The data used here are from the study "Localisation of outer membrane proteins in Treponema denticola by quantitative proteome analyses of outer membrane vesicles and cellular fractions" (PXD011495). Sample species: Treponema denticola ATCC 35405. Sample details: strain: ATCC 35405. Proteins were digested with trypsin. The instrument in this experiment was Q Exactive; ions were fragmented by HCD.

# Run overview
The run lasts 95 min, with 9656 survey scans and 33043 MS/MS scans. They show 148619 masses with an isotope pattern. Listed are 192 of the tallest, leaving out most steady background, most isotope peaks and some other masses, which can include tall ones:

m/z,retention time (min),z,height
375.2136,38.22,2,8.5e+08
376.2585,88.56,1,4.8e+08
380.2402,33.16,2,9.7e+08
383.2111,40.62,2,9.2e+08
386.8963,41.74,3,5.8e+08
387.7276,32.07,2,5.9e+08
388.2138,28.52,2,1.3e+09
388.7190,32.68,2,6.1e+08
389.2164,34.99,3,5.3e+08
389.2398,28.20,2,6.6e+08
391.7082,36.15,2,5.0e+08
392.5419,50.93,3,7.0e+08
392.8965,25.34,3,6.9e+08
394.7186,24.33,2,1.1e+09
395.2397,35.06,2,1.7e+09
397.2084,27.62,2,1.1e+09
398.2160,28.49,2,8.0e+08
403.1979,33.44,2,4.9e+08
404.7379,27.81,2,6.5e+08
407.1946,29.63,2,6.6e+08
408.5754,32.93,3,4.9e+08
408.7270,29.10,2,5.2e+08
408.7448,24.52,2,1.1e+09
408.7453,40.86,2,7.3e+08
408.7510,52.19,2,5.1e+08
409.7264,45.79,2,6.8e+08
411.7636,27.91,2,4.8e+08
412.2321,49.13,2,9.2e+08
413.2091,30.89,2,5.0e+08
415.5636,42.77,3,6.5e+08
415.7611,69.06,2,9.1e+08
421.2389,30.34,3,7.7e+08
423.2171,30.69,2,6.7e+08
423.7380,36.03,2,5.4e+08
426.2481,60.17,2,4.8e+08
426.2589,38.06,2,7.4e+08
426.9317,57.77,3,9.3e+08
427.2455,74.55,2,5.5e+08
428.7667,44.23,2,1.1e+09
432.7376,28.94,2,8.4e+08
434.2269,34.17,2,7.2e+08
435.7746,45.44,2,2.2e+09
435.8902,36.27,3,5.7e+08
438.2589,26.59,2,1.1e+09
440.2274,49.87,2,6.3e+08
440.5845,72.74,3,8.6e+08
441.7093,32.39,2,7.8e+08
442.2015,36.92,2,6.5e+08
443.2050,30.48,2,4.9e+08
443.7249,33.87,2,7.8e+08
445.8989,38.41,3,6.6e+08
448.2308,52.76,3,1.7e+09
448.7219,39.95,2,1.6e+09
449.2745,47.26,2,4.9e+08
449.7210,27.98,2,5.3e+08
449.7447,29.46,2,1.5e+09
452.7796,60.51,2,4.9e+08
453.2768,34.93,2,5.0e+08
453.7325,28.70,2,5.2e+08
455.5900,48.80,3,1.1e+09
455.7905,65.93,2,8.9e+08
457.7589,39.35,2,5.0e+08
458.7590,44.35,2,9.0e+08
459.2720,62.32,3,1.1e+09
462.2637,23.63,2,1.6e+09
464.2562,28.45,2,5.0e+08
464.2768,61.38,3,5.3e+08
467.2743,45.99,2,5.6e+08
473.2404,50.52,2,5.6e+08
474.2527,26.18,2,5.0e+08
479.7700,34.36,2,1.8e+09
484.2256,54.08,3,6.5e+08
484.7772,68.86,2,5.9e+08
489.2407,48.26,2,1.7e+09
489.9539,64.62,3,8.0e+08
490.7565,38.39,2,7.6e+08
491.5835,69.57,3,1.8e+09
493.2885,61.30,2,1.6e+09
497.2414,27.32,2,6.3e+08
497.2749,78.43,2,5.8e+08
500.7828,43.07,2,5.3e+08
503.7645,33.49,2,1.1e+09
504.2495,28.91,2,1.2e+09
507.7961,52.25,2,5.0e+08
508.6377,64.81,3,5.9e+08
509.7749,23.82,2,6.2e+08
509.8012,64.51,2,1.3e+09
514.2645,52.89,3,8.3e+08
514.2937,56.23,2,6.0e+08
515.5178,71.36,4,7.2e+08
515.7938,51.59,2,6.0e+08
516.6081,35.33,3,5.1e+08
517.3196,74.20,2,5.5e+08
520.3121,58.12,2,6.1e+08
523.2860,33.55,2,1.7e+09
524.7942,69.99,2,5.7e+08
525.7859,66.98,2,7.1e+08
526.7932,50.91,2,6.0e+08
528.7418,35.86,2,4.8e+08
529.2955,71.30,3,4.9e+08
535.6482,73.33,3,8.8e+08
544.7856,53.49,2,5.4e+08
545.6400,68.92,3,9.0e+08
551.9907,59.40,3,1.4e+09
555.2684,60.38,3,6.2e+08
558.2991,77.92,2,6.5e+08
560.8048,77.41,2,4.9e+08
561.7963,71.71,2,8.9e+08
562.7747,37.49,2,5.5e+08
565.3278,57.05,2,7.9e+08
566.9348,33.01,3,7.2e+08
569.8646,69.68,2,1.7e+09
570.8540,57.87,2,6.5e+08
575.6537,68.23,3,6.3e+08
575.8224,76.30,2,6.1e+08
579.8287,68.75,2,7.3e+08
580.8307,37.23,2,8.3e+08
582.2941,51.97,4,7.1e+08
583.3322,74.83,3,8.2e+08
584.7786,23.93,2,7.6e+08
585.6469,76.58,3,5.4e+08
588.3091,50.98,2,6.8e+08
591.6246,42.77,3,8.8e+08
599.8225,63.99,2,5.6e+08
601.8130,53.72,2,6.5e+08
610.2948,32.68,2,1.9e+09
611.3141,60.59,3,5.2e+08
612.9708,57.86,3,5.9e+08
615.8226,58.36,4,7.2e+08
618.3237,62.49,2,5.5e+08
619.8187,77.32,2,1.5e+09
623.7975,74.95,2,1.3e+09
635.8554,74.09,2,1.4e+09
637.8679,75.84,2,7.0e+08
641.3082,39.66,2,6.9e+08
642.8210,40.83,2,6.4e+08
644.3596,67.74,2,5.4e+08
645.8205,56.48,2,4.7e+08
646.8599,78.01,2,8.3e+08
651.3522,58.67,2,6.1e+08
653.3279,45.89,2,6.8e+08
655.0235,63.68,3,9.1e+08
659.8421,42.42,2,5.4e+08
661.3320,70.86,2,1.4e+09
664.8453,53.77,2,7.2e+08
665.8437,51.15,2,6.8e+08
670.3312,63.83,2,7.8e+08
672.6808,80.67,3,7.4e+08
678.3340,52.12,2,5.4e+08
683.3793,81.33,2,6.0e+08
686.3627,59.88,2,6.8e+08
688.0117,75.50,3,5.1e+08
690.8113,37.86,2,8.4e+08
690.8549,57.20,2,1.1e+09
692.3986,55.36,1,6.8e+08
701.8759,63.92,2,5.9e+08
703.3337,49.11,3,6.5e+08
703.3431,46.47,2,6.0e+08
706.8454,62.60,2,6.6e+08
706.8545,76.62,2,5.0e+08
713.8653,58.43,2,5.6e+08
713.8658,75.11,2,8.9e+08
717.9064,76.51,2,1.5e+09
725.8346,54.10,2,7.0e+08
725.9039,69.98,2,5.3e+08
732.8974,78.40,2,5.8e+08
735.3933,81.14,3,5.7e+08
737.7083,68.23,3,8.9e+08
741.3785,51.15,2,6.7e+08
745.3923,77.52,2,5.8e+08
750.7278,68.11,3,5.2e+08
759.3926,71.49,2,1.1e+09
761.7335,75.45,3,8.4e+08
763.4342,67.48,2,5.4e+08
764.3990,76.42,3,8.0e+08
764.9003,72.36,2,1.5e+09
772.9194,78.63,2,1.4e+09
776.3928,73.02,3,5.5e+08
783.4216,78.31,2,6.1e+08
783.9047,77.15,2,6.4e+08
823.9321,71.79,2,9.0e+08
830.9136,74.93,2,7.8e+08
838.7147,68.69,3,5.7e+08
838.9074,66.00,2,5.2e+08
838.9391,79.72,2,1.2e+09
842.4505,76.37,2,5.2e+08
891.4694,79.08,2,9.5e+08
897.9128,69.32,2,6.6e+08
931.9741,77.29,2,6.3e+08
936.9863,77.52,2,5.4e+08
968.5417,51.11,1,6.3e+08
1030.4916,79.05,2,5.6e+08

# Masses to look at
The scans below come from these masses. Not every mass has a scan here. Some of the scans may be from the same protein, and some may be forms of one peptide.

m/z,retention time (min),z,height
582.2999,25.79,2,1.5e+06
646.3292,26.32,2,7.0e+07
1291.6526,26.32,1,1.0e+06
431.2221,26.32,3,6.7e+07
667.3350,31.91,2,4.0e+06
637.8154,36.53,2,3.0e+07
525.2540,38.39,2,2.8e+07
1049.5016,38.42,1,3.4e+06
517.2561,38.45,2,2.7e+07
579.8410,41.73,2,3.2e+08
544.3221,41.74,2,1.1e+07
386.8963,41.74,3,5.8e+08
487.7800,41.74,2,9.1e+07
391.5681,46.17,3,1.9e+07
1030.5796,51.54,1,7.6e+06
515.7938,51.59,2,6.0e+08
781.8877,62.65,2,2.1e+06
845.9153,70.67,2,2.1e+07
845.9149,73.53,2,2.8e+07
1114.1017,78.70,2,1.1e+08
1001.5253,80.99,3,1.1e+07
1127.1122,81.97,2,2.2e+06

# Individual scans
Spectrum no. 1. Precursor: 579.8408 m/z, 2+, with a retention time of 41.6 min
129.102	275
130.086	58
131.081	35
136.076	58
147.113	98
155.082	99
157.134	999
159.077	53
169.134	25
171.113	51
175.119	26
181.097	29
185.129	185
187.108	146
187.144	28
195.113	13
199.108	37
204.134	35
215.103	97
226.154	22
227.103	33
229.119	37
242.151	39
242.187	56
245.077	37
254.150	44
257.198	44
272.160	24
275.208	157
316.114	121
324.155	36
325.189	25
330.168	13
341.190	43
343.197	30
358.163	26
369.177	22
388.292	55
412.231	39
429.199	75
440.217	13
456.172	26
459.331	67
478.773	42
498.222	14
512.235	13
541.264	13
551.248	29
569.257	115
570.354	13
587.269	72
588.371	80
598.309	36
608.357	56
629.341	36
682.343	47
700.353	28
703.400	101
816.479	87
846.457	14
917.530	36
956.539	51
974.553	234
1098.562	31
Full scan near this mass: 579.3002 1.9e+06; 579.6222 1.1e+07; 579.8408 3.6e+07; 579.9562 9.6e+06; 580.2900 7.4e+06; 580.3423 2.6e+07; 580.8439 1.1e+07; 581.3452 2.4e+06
Interpreted peaks:
mz,ion
147.11,y1
275.21,y2
388.29,y3
459.33,y4
588.37,y5
703.40,y6
816.48,y7
917.53,y8
974.55,y9
185.13,b2
242.15,b3
343.20,b4
700.35,b7
129.10,y1-H2O
130.09,y1-NH3
257.20,y2-H2O
956.54,y9-H2O
478.77,y9-H2O²⁺
325.19,b4-H2O
682.34,b7-H2O
157.13,a2
131.08,int GT-CO
159.08,int GT
171.11,int IG
229.12,int LD
242.19,int IK
245.08,int DE
254.15,int IGT-H2O
272.16,int IGT
316.11,int DEA
330.17,int TLD
358.16,int LDE
429.20,int LDEA
Match: AIGTLDEAIKK (prob. 0.99)

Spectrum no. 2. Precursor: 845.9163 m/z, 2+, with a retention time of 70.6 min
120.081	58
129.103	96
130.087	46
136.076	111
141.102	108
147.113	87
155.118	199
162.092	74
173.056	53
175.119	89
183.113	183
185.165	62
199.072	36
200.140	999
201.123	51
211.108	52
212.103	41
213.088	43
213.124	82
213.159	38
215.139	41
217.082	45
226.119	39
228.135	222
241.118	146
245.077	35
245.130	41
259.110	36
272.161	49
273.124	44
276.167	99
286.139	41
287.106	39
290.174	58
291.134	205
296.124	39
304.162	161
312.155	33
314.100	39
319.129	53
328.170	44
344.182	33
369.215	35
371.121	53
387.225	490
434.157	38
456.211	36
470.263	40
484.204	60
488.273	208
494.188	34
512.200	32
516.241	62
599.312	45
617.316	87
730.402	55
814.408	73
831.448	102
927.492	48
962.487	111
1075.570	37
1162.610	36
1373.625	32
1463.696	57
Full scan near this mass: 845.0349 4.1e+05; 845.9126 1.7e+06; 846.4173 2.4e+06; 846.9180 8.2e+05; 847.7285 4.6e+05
Interpreted peaks:
mz,ion
147.11,y1
290.17,y2
387.23,y3
488.27,y4
617.32,y5
730.40,y6
831.45,y7
962.49,y8
1075.57,y9
1162.61,y10
1463.70,y13
228.14,b2
129.10,y1-H2O
130.09,y1-NH3
272.16,y2-H2O
369.22,y3-H2O
470.26,y4-H2O
211.11,b2-NH3
512.20,b5-NH3
200.14,a2
173.06,int GD
183.11,int SI-H2O
199.07,int ES-H2O
201.12,int SI
213.12,int PE(+14.02)-CO
215.14,int TI
217.08,int ES
241.12,int PE(+14.02)
245.08,int DE
286.14,int IGD
344.18,int TIE
Match: NIGDESIMTIETPE(+14.02)K (prob. 0.90)

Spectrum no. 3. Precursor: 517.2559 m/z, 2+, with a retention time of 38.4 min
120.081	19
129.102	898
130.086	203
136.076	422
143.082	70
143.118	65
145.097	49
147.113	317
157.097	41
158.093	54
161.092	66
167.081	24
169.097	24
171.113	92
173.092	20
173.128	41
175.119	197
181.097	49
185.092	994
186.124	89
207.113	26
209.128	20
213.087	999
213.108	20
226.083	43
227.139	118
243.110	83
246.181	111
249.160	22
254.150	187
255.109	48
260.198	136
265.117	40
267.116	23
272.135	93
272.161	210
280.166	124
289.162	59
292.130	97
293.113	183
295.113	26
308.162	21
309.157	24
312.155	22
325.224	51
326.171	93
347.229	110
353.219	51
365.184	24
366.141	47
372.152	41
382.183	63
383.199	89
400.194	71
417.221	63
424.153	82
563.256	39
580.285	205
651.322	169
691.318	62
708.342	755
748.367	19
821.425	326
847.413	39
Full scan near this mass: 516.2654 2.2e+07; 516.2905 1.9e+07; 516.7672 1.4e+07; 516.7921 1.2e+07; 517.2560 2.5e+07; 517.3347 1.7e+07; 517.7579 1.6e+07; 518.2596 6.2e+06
Interpreted peaks:
mz,ion
175.12,y1
289.16,y2
417.22,y3
580.29,y4
651.32,y5
708.34,y6
821.43,y7
213.09,b2
326.17,b3
158.09,y1-NH3
272.14,y2-NH3
400.19,y3-NH3
563.26,y4-NH3
691.32,y6-NH3
308.16,b3-H2O
365.18,b4-H2O
185.09,a2
143.12,int LG-CO
171.11,int LG
243.11,int QN
292.13,int YQ
136.08,imm(Y)
Match: (+26.02)-ADLGAYQNR (prob. 0.80)

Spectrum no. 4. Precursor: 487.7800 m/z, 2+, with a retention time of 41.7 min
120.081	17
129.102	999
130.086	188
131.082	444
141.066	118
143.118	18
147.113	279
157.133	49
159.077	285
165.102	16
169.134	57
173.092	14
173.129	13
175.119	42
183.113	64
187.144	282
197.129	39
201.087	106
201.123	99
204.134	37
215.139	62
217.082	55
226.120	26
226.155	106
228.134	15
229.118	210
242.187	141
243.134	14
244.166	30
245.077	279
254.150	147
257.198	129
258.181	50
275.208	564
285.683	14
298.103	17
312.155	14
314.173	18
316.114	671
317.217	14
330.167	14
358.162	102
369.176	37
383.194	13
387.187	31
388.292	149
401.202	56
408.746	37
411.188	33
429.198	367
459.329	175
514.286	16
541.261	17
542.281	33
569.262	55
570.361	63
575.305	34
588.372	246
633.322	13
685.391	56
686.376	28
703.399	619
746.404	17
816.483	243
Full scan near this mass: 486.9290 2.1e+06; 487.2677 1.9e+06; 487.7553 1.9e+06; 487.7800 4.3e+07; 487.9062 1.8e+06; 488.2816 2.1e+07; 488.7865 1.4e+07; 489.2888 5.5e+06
Relative to scan 1, this peptide measures about 184.12 Da lighter. The two peak together, so the shorter may have broken off the longer in the ion source. Recurring here: scan 1's y1, y2, y3, y4, y5, y6 and y7. Shifted by that mass: that scan's b4 to 159.08 (b2 here).
Interpreted peaks:
mz,ion
147.11,y1
275.21,y2
388.29,y3
459.33,y4
588.37,y5
703.40,y6
816.48,y7
408.75,y7²⁺
159.08,b2
387.19,b4
129.10,y1-H2O
130.09,y1-NH3
257.20,y2-H2O
258.18,y2-NH3
570.36,y5-H2O
285.68,y5-H2O²⁺
685.39,y6-H2O
686.38,y6-NH3
141.07,b2-H2O
254.15,b3-H2O
369.18,b4-H2O
569.26,b6-H2O
131.08,a2
244.17,a3
173.09,int EA-CO
187.14,int TL-CO
197.13,int TL-H2O
201.09,int EA
201.12,int LD-CO
215.14,int TL
217.08,int DE-CO
229.12,int LD
242.19,int IK
245.08,int DE
298.10,int DEA-H2O
312.16,int TLD-H2O
314.17,int EAI
316.11,int DEA
330.17,int TLD
358.16,int LDE
429.20,int LDEA
Match: GTLDEAIKK (prob. 0.99)

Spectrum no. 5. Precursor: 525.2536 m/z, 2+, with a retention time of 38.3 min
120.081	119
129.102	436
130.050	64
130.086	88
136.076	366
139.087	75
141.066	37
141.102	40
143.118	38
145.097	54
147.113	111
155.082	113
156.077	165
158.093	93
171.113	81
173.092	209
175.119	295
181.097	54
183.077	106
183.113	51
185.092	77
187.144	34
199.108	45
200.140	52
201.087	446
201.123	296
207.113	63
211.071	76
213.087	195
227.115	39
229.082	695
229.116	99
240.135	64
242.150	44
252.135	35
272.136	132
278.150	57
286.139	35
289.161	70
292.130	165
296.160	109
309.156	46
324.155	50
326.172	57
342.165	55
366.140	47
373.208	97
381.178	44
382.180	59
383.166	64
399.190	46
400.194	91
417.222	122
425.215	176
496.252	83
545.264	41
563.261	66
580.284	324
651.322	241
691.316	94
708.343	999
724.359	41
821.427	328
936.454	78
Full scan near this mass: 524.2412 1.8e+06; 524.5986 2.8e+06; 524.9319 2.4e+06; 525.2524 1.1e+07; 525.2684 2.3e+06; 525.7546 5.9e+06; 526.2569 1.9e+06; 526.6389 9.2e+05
Interpreted peaks:
mz,ion
175.12,y1
289.16,y2
417.22,y3
580.28,y4
651.32,y5
708.34,y6
821.43,y7
936.45,y8
229.08,b2
342.17,b3
399.19,b4
158.09,y1-NH3
272.14,y2-NH3
400.19,y3-NH3
563.26,y4-NH3
691.32,y6-NH3
211.07,b2-H2O
324.16,b3-H2O
381.18,b4-H2O
201.09,a2
143.12,int LG-CO
171.11,int LG
242.15,int LGA
286.14,int DLG
292.13,int YQ
136.08,imm(Y)
Match: (+42.01)-ADLGAYQNR (prob. 0.85)

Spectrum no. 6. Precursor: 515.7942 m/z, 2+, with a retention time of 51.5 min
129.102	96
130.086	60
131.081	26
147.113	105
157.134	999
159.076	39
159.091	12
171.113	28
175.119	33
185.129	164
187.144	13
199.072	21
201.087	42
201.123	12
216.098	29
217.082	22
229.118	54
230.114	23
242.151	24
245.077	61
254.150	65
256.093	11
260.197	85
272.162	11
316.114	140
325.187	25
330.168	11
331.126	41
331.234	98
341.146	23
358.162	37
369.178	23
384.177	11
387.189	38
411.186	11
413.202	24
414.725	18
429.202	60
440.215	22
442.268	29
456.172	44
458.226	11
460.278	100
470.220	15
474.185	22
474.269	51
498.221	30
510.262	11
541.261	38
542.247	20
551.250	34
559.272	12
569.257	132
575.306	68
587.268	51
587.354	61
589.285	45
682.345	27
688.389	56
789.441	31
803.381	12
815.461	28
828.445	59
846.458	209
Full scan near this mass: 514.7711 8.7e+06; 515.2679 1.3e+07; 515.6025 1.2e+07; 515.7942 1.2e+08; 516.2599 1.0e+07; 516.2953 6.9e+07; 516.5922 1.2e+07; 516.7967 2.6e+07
Relative to scan 1, the neutral mass is about 128.09 Da lighter. Recurring here: scan 1's b2, b3 and y1. Moved by the same mass: that scan's y3 to 260.20 (y2 here), y4 to 331.23 (y3 here), y5 to 460.28 (y4 here), y6 to 575.31 (y5 here), y7 to 688.39 (y6 here).
Interpreted peaks:
mz,ion
147.11,y1
260.20,y2
331.23,y3
460.28,y4
575.31,y5
688.39,y6
789.44,y7
846.46,y8
185.13,b2
242.15,b3
129.10,y1-H2O
130.09,y1-NH3
442.27,y4-H2O
828.45,y8-H2O
414.73,y8-H2O²⁺
325.19,b4-H2O
682.35,b7-H2O
157.13,a2
131.08,int GT-CO
159.08,int GT
171.11,int IG
201.09,int EA
201.12,int LD-CO
217.08,int DE-CO
229.12,int LD
245.08,int DE
254.15,int IGT-H2O
272.16,int IGT
316.11,int DEA
330.17,int TLD
358.16,int LDE
387.19,int GTLD
429.20,int LDEA
Match: AIGTLDEAIK (prob. 0.99)

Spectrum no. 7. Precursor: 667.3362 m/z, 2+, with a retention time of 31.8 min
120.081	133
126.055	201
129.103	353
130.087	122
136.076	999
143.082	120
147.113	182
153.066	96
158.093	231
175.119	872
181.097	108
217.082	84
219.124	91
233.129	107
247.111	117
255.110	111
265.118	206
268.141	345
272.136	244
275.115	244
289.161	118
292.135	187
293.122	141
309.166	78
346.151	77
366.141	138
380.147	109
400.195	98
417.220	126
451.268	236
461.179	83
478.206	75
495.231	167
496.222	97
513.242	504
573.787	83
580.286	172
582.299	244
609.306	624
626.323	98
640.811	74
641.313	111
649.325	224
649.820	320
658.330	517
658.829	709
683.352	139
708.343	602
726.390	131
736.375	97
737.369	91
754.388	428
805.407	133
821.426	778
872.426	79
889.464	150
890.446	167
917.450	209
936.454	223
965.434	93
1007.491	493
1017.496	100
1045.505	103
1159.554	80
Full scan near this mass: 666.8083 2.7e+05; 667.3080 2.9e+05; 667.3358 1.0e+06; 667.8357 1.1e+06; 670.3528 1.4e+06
Compared with scan 5, the neutral mass is about 284.17 Da heavier. Recurring here: scan 5's y1, y2, y3, y4, y6, y7 and y8. Shifted by that mass: that scan's b2 to 513.24 (b4 here), b3 to 626.32 (b5 here), b4 to 683.35 (b6 here).
Interpreted peaks:
mz,ion
175.12,y1
289.16,y2
417.22,y3
580.29,y4
708.34,y6
821.43,y7
936.45,y8
1007.49,y9
582.30,y10²⁺
513.24,b4
626.32,b5
683.35,b6
754.39,b7
917.45,b8
1045.51,b9
1159.55,b10
158.09,y1-NH3
272.14,y2-NH3
400.20,y3-NH3
573.79,y10-NH3²⁺
309.17,b2-H2O
495.23,b4-H2O
609.31,b5-NH3
736.38,b7-H2O
143.08,a1
726.39,a7
658.33,prec-H2O²⁺
136.08,imm(Y)
658.83,prec-H2O²⁺ M+1
Match: (+42.01)-QRADLGAYQNR (prob. 0.90)

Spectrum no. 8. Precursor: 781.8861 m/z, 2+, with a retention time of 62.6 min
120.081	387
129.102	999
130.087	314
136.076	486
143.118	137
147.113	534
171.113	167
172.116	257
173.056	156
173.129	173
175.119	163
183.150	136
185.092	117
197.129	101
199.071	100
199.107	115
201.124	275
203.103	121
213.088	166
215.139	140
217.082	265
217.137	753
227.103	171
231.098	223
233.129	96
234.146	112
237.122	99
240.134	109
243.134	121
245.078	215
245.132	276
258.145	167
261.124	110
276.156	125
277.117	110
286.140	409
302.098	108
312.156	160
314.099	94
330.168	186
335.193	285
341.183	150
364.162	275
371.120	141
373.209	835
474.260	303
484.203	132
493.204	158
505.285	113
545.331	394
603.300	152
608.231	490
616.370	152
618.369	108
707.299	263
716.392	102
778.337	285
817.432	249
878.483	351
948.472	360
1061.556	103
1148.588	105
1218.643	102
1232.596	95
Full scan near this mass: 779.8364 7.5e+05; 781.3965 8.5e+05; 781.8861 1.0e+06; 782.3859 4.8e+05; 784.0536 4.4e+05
Interpreted peaks:
mz,ion
147.11,y1
276.16,y2
373.21,y3
474.26,y4
603.30,y5
817.43,y7
948.47,y8
1061.56,y9
1148.59,y10
171.11,b2
286.14,b3
129.10,y1-H2O
130.09,y1-NH3
484.20,b5-H2O
143.12,a2
258.15,a3
302.10,int GDE
312.16,int ESI-H2O
330.17,int ESI
Match: IGDESIMTIETPEK (prob. 0.99)

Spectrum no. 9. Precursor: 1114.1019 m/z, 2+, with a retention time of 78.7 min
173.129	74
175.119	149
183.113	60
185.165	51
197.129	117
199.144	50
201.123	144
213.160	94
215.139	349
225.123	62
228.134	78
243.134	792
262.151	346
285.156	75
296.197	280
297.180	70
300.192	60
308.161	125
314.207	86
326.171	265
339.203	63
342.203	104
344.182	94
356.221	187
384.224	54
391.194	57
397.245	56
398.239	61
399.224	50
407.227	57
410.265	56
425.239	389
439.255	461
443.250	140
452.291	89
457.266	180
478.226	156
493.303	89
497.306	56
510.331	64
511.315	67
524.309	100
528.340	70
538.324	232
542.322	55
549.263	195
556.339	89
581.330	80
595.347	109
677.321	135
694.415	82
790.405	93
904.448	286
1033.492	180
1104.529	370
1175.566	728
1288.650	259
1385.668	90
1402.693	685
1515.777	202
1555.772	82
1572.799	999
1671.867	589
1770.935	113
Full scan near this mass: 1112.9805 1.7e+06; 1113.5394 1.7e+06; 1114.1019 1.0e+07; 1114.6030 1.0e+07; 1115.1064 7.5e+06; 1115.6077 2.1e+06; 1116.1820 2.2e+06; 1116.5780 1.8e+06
Interpreted peaks:
mz,ion
175.12,y1
262.15,y2
391.19,y3
478.23,y4
549.26,y5
677.32,y6
790.41,y7
904.45,y8
1033.49,y9
1104.53,y10
1175.57,y11
1288.65,y12
1402.69,y13
1515.78,y14
1572.80,y15
1671.87,y16
1770.94,y17
243.13,b2
356.22,b3
457.27,b4
556.34,b5
1385.67,y13-NH3
1555.77,y15-NH3
225.12,b2-H2O
439.26,b4-H2O
538.32,b5-H2O
694.42,b7-H2O
215.14,a2
528.34,a5
173.13,int TV-CO
183.11,int TV-H2O
199.14,int VV
201.12,int TV
228.13,int IN
285.16,int GIN
296.20,int LTV-H2O
300.19,int TVV
314.21,int LTV
326.17,int ELT-H2O
344.18,int ELT
384.22,int VGIN
398.24,int GINI
443.25,int ELTV
Match: LELTVVGINIAAENLQASESR (prob. 0.99)

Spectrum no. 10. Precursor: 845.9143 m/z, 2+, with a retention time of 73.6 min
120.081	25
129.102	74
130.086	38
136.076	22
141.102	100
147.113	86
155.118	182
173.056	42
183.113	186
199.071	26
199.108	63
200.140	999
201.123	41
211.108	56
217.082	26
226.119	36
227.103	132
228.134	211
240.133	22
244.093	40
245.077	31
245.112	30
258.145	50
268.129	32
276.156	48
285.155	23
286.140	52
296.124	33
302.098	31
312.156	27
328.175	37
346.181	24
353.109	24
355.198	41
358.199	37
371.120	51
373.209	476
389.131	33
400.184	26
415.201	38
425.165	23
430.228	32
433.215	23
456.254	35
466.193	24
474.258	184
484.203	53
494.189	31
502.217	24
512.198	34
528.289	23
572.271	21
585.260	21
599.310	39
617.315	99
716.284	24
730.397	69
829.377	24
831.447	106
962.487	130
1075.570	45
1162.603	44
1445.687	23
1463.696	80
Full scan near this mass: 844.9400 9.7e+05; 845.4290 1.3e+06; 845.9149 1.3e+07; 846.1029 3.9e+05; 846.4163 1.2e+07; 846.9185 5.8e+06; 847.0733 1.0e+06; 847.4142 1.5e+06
Same precursor as scan 2, but 3 min later. A modification may sit on another residue here, which would move the fragments between the two sites. The peaks in common include scan 2's y1, y5, y6, y7, y8, y9, y10 and y13.
Interpreted peaks:
mz,ion
147.11,y1
276.16,y2
373.21,y3
474.26,y4
617.32,y5
730.40,y6
831.45,y7
962.49,y8
1075.57,y9
1162.60,y10
1463.70,y13
228.13,b2
285.16,b3
400.18,b4
129.10,y1-H2O
130.09,y1-NH3
258.15,y2-H2O
355.20,y3-H2O
599.31,y5-H2O
1445.69,y13-H2O
211.11,b2-NH3
268.13,b3-NH3
512.20,b5-NH3
200.14,a2
173.06,int GD
183.11,int SI-H2O
199.07,int ES-H2O
199.11,int TP
201.12,int SI
217.08,int ES
227.10,int PE
245.08,int DE
245.11,int E(+14.02)T
286.14,int IGD
302.10,int GDE
346.18,int IMT
358.20,int TIE(+14.02)
389.13,int GDES
433.22,int SIMT
Match: NIGDESIMTIE(+14.02)TPEK (prob. 0.90)

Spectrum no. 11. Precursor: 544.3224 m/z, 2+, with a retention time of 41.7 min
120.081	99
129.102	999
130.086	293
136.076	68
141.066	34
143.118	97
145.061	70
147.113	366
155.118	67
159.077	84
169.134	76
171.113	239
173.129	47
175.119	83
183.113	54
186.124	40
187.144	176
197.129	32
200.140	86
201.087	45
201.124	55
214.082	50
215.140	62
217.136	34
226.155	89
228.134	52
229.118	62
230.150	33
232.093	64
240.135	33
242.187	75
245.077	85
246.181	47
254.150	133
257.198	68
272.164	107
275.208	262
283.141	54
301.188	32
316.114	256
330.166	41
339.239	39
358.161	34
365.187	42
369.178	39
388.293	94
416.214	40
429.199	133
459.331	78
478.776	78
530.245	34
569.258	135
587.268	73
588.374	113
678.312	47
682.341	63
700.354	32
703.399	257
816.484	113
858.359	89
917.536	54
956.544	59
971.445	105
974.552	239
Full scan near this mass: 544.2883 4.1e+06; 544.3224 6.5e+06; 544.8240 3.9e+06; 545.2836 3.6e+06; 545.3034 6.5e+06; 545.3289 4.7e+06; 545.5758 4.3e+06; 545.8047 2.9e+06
Compared with scan 1, this peptide measures about 71.04 Da lighter. The two peak together, so the shorter may have broken off the longer in the ion source. The peaks in common include that scan's y2, y3, y4, y5, y6, y7, y8 and y9. Shifted by that mass: scan 1's b3 to 171.11 (b2 here), b4 to 272.16 (b3 here).
Interpreted peaks:
mz,ion
147.11,y1
275.21,y2
388.29,y3
459.33,y4
588.37,y5
703.40,y6
816.48,y7
917.54,y8
974.55,y9
171.11,b2
272.16,b3
700.35,b7
129.10,y1-H2O
130.09,y1-NH3
257.20,y2-H2O
956.54,y9-H2O
478.78,y9-H2O²⁺
254.15,b3-H2O
682.34,b7-H2O
143.12,a2
316.11,int DEA
330.17,int TLD
358.16,int LDE
429.20,int LDEA
Match: IGTLDEAIKK (prob. 0.99)

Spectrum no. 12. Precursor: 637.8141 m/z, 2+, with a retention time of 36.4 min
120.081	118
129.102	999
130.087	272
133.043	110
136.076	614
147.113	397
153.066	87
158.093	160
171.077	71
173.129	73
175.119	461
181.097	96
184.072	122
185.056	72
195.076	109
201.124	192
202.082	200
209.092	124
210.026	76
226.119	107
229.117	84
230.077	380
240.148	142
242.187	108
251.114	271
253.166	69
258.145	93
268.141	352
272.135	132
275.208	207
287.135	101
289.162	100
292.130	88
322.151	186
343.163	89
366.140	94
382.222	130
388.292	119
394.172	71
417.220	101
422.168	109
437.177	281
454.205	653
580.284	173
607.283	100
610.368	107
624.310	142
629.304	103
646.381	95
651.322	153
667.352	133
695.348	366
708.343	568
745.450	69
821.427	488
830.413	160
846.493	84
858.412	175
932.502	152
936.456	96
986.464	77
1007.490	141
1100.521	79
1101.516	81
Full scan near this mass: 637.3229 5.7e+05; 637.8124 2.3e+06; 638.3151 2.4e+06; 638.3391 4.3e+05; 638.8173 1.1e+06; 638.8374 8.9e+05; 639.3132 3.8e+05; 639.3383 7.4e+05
Compared with scan 7, the neutral mass is about 59.04 Da lighter. The peaks in common include scan 7's y1, y2, y3, y4, y6, y7, y8 and y9. Moved by the same mass: scan 7's b4 to 454.21, b6 to 624.31, b7 to 695.35, b8 to 858.41, b9 to 986.46.
Interpreted peaks:
mz,ion
175.12,y1
289.16,y2
417.22,y3
580.28,y4
651.32,y5
708.34,y6
821.43,y7
936.46,y8
1007.49,y9
268.14,b2
454.21,b4
624.31,b6
695.35,b7
858.41,b8
986.46,b9
1100.52,b10
158.09,y1-NH3
272.14,y2-NH3
251.11,b2-NH3
322.15,b3-NH3
437.18,b4-NH3
607.28,b6-NH3
240.15,a2
667.35,a7
830.41,a8
629.30,prec-NH3²⁺
201.12,int DL-CO
229.12,int DL
292.13,int YQ
136.08,imm(Y)
1101.52,b10 M+1
Match: (-17.03)-QRADLGAYQNR (prob. 0.99)

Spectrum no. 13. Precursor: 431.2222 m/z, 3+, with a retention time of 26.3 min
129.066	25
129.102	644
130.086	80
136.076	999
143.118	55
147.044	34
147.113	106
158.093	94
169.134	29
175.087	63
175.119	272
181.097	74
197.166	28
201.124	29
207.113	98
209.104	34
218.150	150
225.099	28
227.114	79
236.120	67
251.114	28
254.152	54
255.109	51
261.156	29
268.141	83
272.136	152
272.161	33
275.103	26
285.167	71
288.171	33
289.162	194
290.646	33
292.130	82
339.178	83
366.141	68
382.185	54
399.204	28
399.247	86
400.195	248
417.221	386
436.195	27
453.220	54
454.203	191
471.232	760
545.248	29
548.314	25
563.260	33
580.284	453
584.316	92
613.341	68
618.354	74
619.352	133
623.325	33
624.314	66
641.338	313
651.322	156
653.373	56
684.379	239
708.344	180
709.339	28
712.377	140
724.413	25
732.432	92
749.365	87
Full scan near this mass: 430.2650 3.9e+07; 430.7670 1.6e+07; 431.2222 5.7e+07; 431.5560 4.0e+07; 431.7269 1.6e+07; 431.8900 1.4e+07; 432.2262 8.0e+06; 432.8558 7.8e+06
Against scan 12, this peptide measures about 17.03 Da heavier. The peaks in common include scan 12's y1, y2, y3, y4, y5 and y6. Moved by the same mass: that scan's b2 to 285.17, b4 to 471.23, b6 to 641.34, b7 to 712.38.
Interpreted peaks:
mz,ion
175.12,y1
289.16,y2
417.22,y3
580.28,y4
290.65,y4²⁺
651.32,y5
708.34,y6
285.17,b2
471.23,b4
236.12,b4²⁺
584.32,b5
641.34,b6
712.38,b7
158.09,y1-NH3
272.14,y2-NH3
400.20,y3-NH3
563.26,y4-NH3
268.14,b2-NH3
339.18,b3-NH3
453.22,b4-H2O
454.20,b4-NH3
227.11,b4-H2O²⁺
623.33,b6-H2O
624.31,b6-NH3
613.34,a6
684.38,a7
129.07,int GA
292.13,int YQ
136.08,imm(Y)
Match: QRADLGAYQNR (prob. 0.99)

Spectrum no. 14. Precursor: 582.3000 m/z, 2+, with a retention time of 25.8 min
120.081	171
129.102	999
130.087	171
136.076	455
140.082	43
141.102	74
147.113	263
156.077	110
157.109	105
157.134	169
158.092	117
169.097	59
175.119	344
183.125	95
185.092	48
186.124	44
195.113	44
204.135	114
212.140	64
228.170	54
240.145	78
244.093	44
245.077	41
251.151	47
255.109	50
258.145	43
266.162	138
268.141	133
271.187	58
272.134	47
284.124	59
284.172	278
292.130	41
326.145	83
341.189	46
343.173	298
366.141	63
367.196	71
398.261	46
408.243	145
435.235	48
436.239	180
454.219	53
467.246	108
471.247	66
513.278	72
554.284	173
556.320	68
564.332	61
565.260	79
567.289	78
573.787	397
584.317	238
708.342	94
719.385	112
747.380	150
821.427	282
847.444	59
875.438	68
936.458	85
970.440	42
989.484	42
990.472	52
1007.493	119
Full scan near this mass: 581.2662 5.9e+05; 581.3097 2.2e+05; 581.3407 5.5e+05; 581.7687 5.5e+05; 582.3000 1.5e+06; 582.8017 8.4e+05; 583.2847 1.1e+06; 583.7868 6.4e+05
Against scan 13, this peptide measures about 128.06 Da lighter. Recurring here: scan 13's y1 and y6. Moved by the same mass: scan 13's b4 to 343.17 (b3 here), b6 to 513.28 (b5 here), b7 to 584.32 (b6 here).
Interpreted peaks:
mz,ion
175.12,y1
708.34,y6
821.43,y7
936.46,y8
1007.49,y9
343.17,b3
513.28,b5
584.32,b6
747.38,b7
875.44,b8
989.48,b9
157.11,y1-H2O
158.09,y1-NH3
272.13,y2-NH3
990.47,y9-NH3
326.15,b3-NH3
567.29,b6-NH3
556.32,a6
719.39,a7
847.44,a8
573.79,prec-NH3²⁺
292.13,int GAY
136.08,imm(Y)
Match: RADLGAYQNR (prob. 0.99)

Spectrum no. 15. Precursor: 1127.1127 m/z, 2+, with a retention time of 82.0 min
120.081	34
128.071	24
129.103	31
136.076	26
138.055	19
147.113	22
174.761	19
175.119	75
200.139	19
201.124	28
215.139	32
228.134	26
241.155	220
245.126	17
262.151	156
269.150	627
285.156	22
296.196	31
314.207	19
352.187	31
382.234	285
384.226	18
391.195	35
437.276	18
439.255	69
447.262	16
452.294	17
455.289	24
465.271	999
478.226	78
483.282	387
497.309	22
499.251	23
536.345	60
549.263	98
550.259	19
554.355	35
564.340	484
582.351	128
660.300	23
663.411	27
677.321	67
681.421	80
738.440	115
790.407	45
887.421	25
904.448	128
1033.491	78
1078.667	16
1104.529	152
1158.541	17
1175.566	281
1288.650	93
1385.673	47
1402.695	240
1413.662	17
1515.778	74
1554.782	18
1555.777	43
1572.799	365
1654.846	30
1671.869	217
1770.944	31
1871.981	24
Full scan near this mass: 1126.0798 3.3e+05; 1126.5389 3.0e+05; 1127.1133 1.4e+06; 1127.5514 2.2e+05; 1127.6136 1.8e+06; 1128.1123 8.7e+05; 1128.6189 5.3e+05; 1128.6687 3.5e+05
Compared with scan 9, the neutral mass is about 26.02 Da heavier. Shared peaks include that scan's y10, y11, y12, y13, y14, y15, y16 and y17. Moved by the same mass: scan 9's b2 to 269.15, b3 to 382.23, b4 to 483.28, b5 to 582.35.
Interpreted peaks:
mz,ion
175.12,y1
262.15,y2
391.20,y3
478.23,y4
549.26,y5
677.32,y6
790.41,y7
904.45,y8
1033.49,y9
1104.53,y10
1175.57,y11
1288.65,y12
1402.70,y13
1515.78,y14
1572.80,y15
1671.87,y16
1770.94,y17
1871.98,y18
269.15,b2
382.23,b3
483.28,b4
582.35,b5
681.42,b6
738.44,b7
245.13,y2-NH3
660.30,y6-NH3
887.42,y8-NH3
1158.54,y11-NH3
1385.67,y13-NH3
1554.78,y15-H2O
1555.78,y15-NH3
1654.85,y16-NH3
465.27,b4-H2O
564.34,b5-H2O
663.41,b6-H2O
241.16,a2
455.29,a4
554.36,a5
200.14,int IN-CO
201.12,int TV
215.14,int LT
228.13,int IN
285.16,int GIN
296.20,int LTV-H2O
314.21,int LTV
384.23,int VGIN
Match: (+26.02)-LELTVVGINIAAENLQASESR (prob. 0.90)

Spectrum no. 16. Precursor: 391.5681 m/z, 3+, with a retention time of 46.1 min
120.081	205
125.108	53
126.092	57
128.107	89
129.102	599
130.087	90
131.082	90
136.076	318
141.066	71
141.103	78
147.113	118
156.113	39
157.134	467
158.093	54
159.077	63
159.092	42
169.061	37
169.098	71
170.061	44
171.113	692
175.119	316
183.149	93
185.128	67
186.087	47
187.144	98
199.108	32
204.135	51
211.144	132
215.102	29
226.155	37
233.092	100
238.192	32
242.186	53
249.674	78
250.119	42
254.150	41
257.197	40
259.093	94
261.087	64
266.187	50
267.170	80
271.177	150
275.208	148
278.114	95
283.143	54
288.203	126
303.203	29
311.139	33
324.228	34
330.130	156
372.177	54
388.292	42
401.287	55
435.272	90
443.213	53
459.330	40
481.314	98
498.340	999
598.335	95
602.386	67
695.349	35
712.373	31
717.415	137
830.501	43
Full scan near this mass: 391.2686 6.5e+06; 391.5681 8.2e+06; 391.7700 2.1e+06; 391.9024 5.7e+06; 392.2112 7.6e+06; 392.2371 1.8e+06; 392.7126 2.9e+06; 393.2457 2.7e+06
Relative to scan 1, the neutral mass is about 14.02 Da heavier. The peaks in common include that scan's b2, y1, y2, y3 and y4. Shifted by that mass: scan 1's y5 to 602.39, y6 to 717.42, y7 to 830.50.
Interpreted peaks:
mz,ion
147.11,y1
275.21,y2
388.29,y3
459.33,y4
602.39,y5
717.42,y6
830.50,y7
185.13,b2
129.10,y1-H2O
130.09,y1-NH3
257.20,y2-H2O
157.13,a2
Match: AIGTLDE(+14.02)AIKK (prob. 0.75)

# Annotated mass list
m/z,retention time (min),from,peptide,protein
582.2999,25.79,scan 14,RADLGAYQNR,Flagellin (Q73NZ6)
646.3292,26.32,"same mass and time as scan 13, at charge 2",QRADLGAYQNR,Flagellin (Q73NZ6)
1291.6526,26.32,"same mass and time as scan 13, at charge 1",QRADLGAYQNR,Flagellin (Q73NZ6)
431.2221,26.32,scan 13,QRADLGAYQNR,Flagellin (Q73NZ6)
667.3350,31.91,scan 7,(+42.01)-QRADLGAYQNR,Flagellin (Q73NZ6)
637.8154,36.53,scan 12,(-17.03)-QRADLGAYQNR,Flagellin (Q73NZ6)
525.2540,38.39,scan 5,(+42.01)-ADLGAYQNR,Flagellin (Q73NZ6)
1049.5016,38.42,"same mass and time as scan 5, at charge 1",(+42.01)-ADLGAYQNR,Flagellin (Q73NZ6)
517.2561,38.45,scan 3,(+26.02)-ADLGAYQNR (uncertain),"Flagellin (Q73NZ6), if the peptide is right"
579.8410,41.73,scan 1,AIGTLDEAIKK,Flagellin (Q73NZ6)
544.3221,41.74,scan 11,IGTLDEAIKK,Flagellin (Q73NZ6)
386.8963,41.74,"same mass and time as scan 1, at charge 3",AIGTLDEAIKK,Flagellin (Q73NZ6)
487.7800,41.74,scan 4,GTLDEAIKK,Flagellin (Q73NZ6)
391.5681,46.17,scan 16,AIGTLDE(+14.02)AIKK (uncertain),"Flagellin (Q73NZ6), if the peptide is right"
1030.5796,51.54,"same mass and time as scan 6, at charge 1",AIGTLDEAIK,Flagellin (Q73NZ6)
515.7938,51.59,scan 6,AIGTLDEAIK,Flagellin (Q73NZ6)
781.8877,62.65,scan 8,IGDESIMTIETPEK,Flagellin (Q73NZ6)
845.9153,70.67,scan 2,NIGDESIMTIETPE(+14.02)K,Flagellin (Q73NZ6)
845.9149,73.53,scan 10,NIGDESIMTIE(+14.02)TPEK,Flagellin (Q73NZ6)
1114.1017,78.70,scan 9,LELTVVGINIAAENLQASESR,Flagellin (Q73NZ6)
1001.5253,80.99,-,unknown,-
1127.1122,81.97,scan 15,(+26.02)-LELTVVGINIAAENLQASESR,Flagellin (Q73NZ6)

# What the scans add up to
- Scans 1, 2, 4, 5, 6, 7, 8, 9, 10, 11, 12, 13, 14 and 15: 10 peptides of Flagellin (TDE_1004, Q73NZ6). These scans cover residues 181-195, 199-209 and 213-244 of its 286 residues. Scans 3 and 16 may belong here too.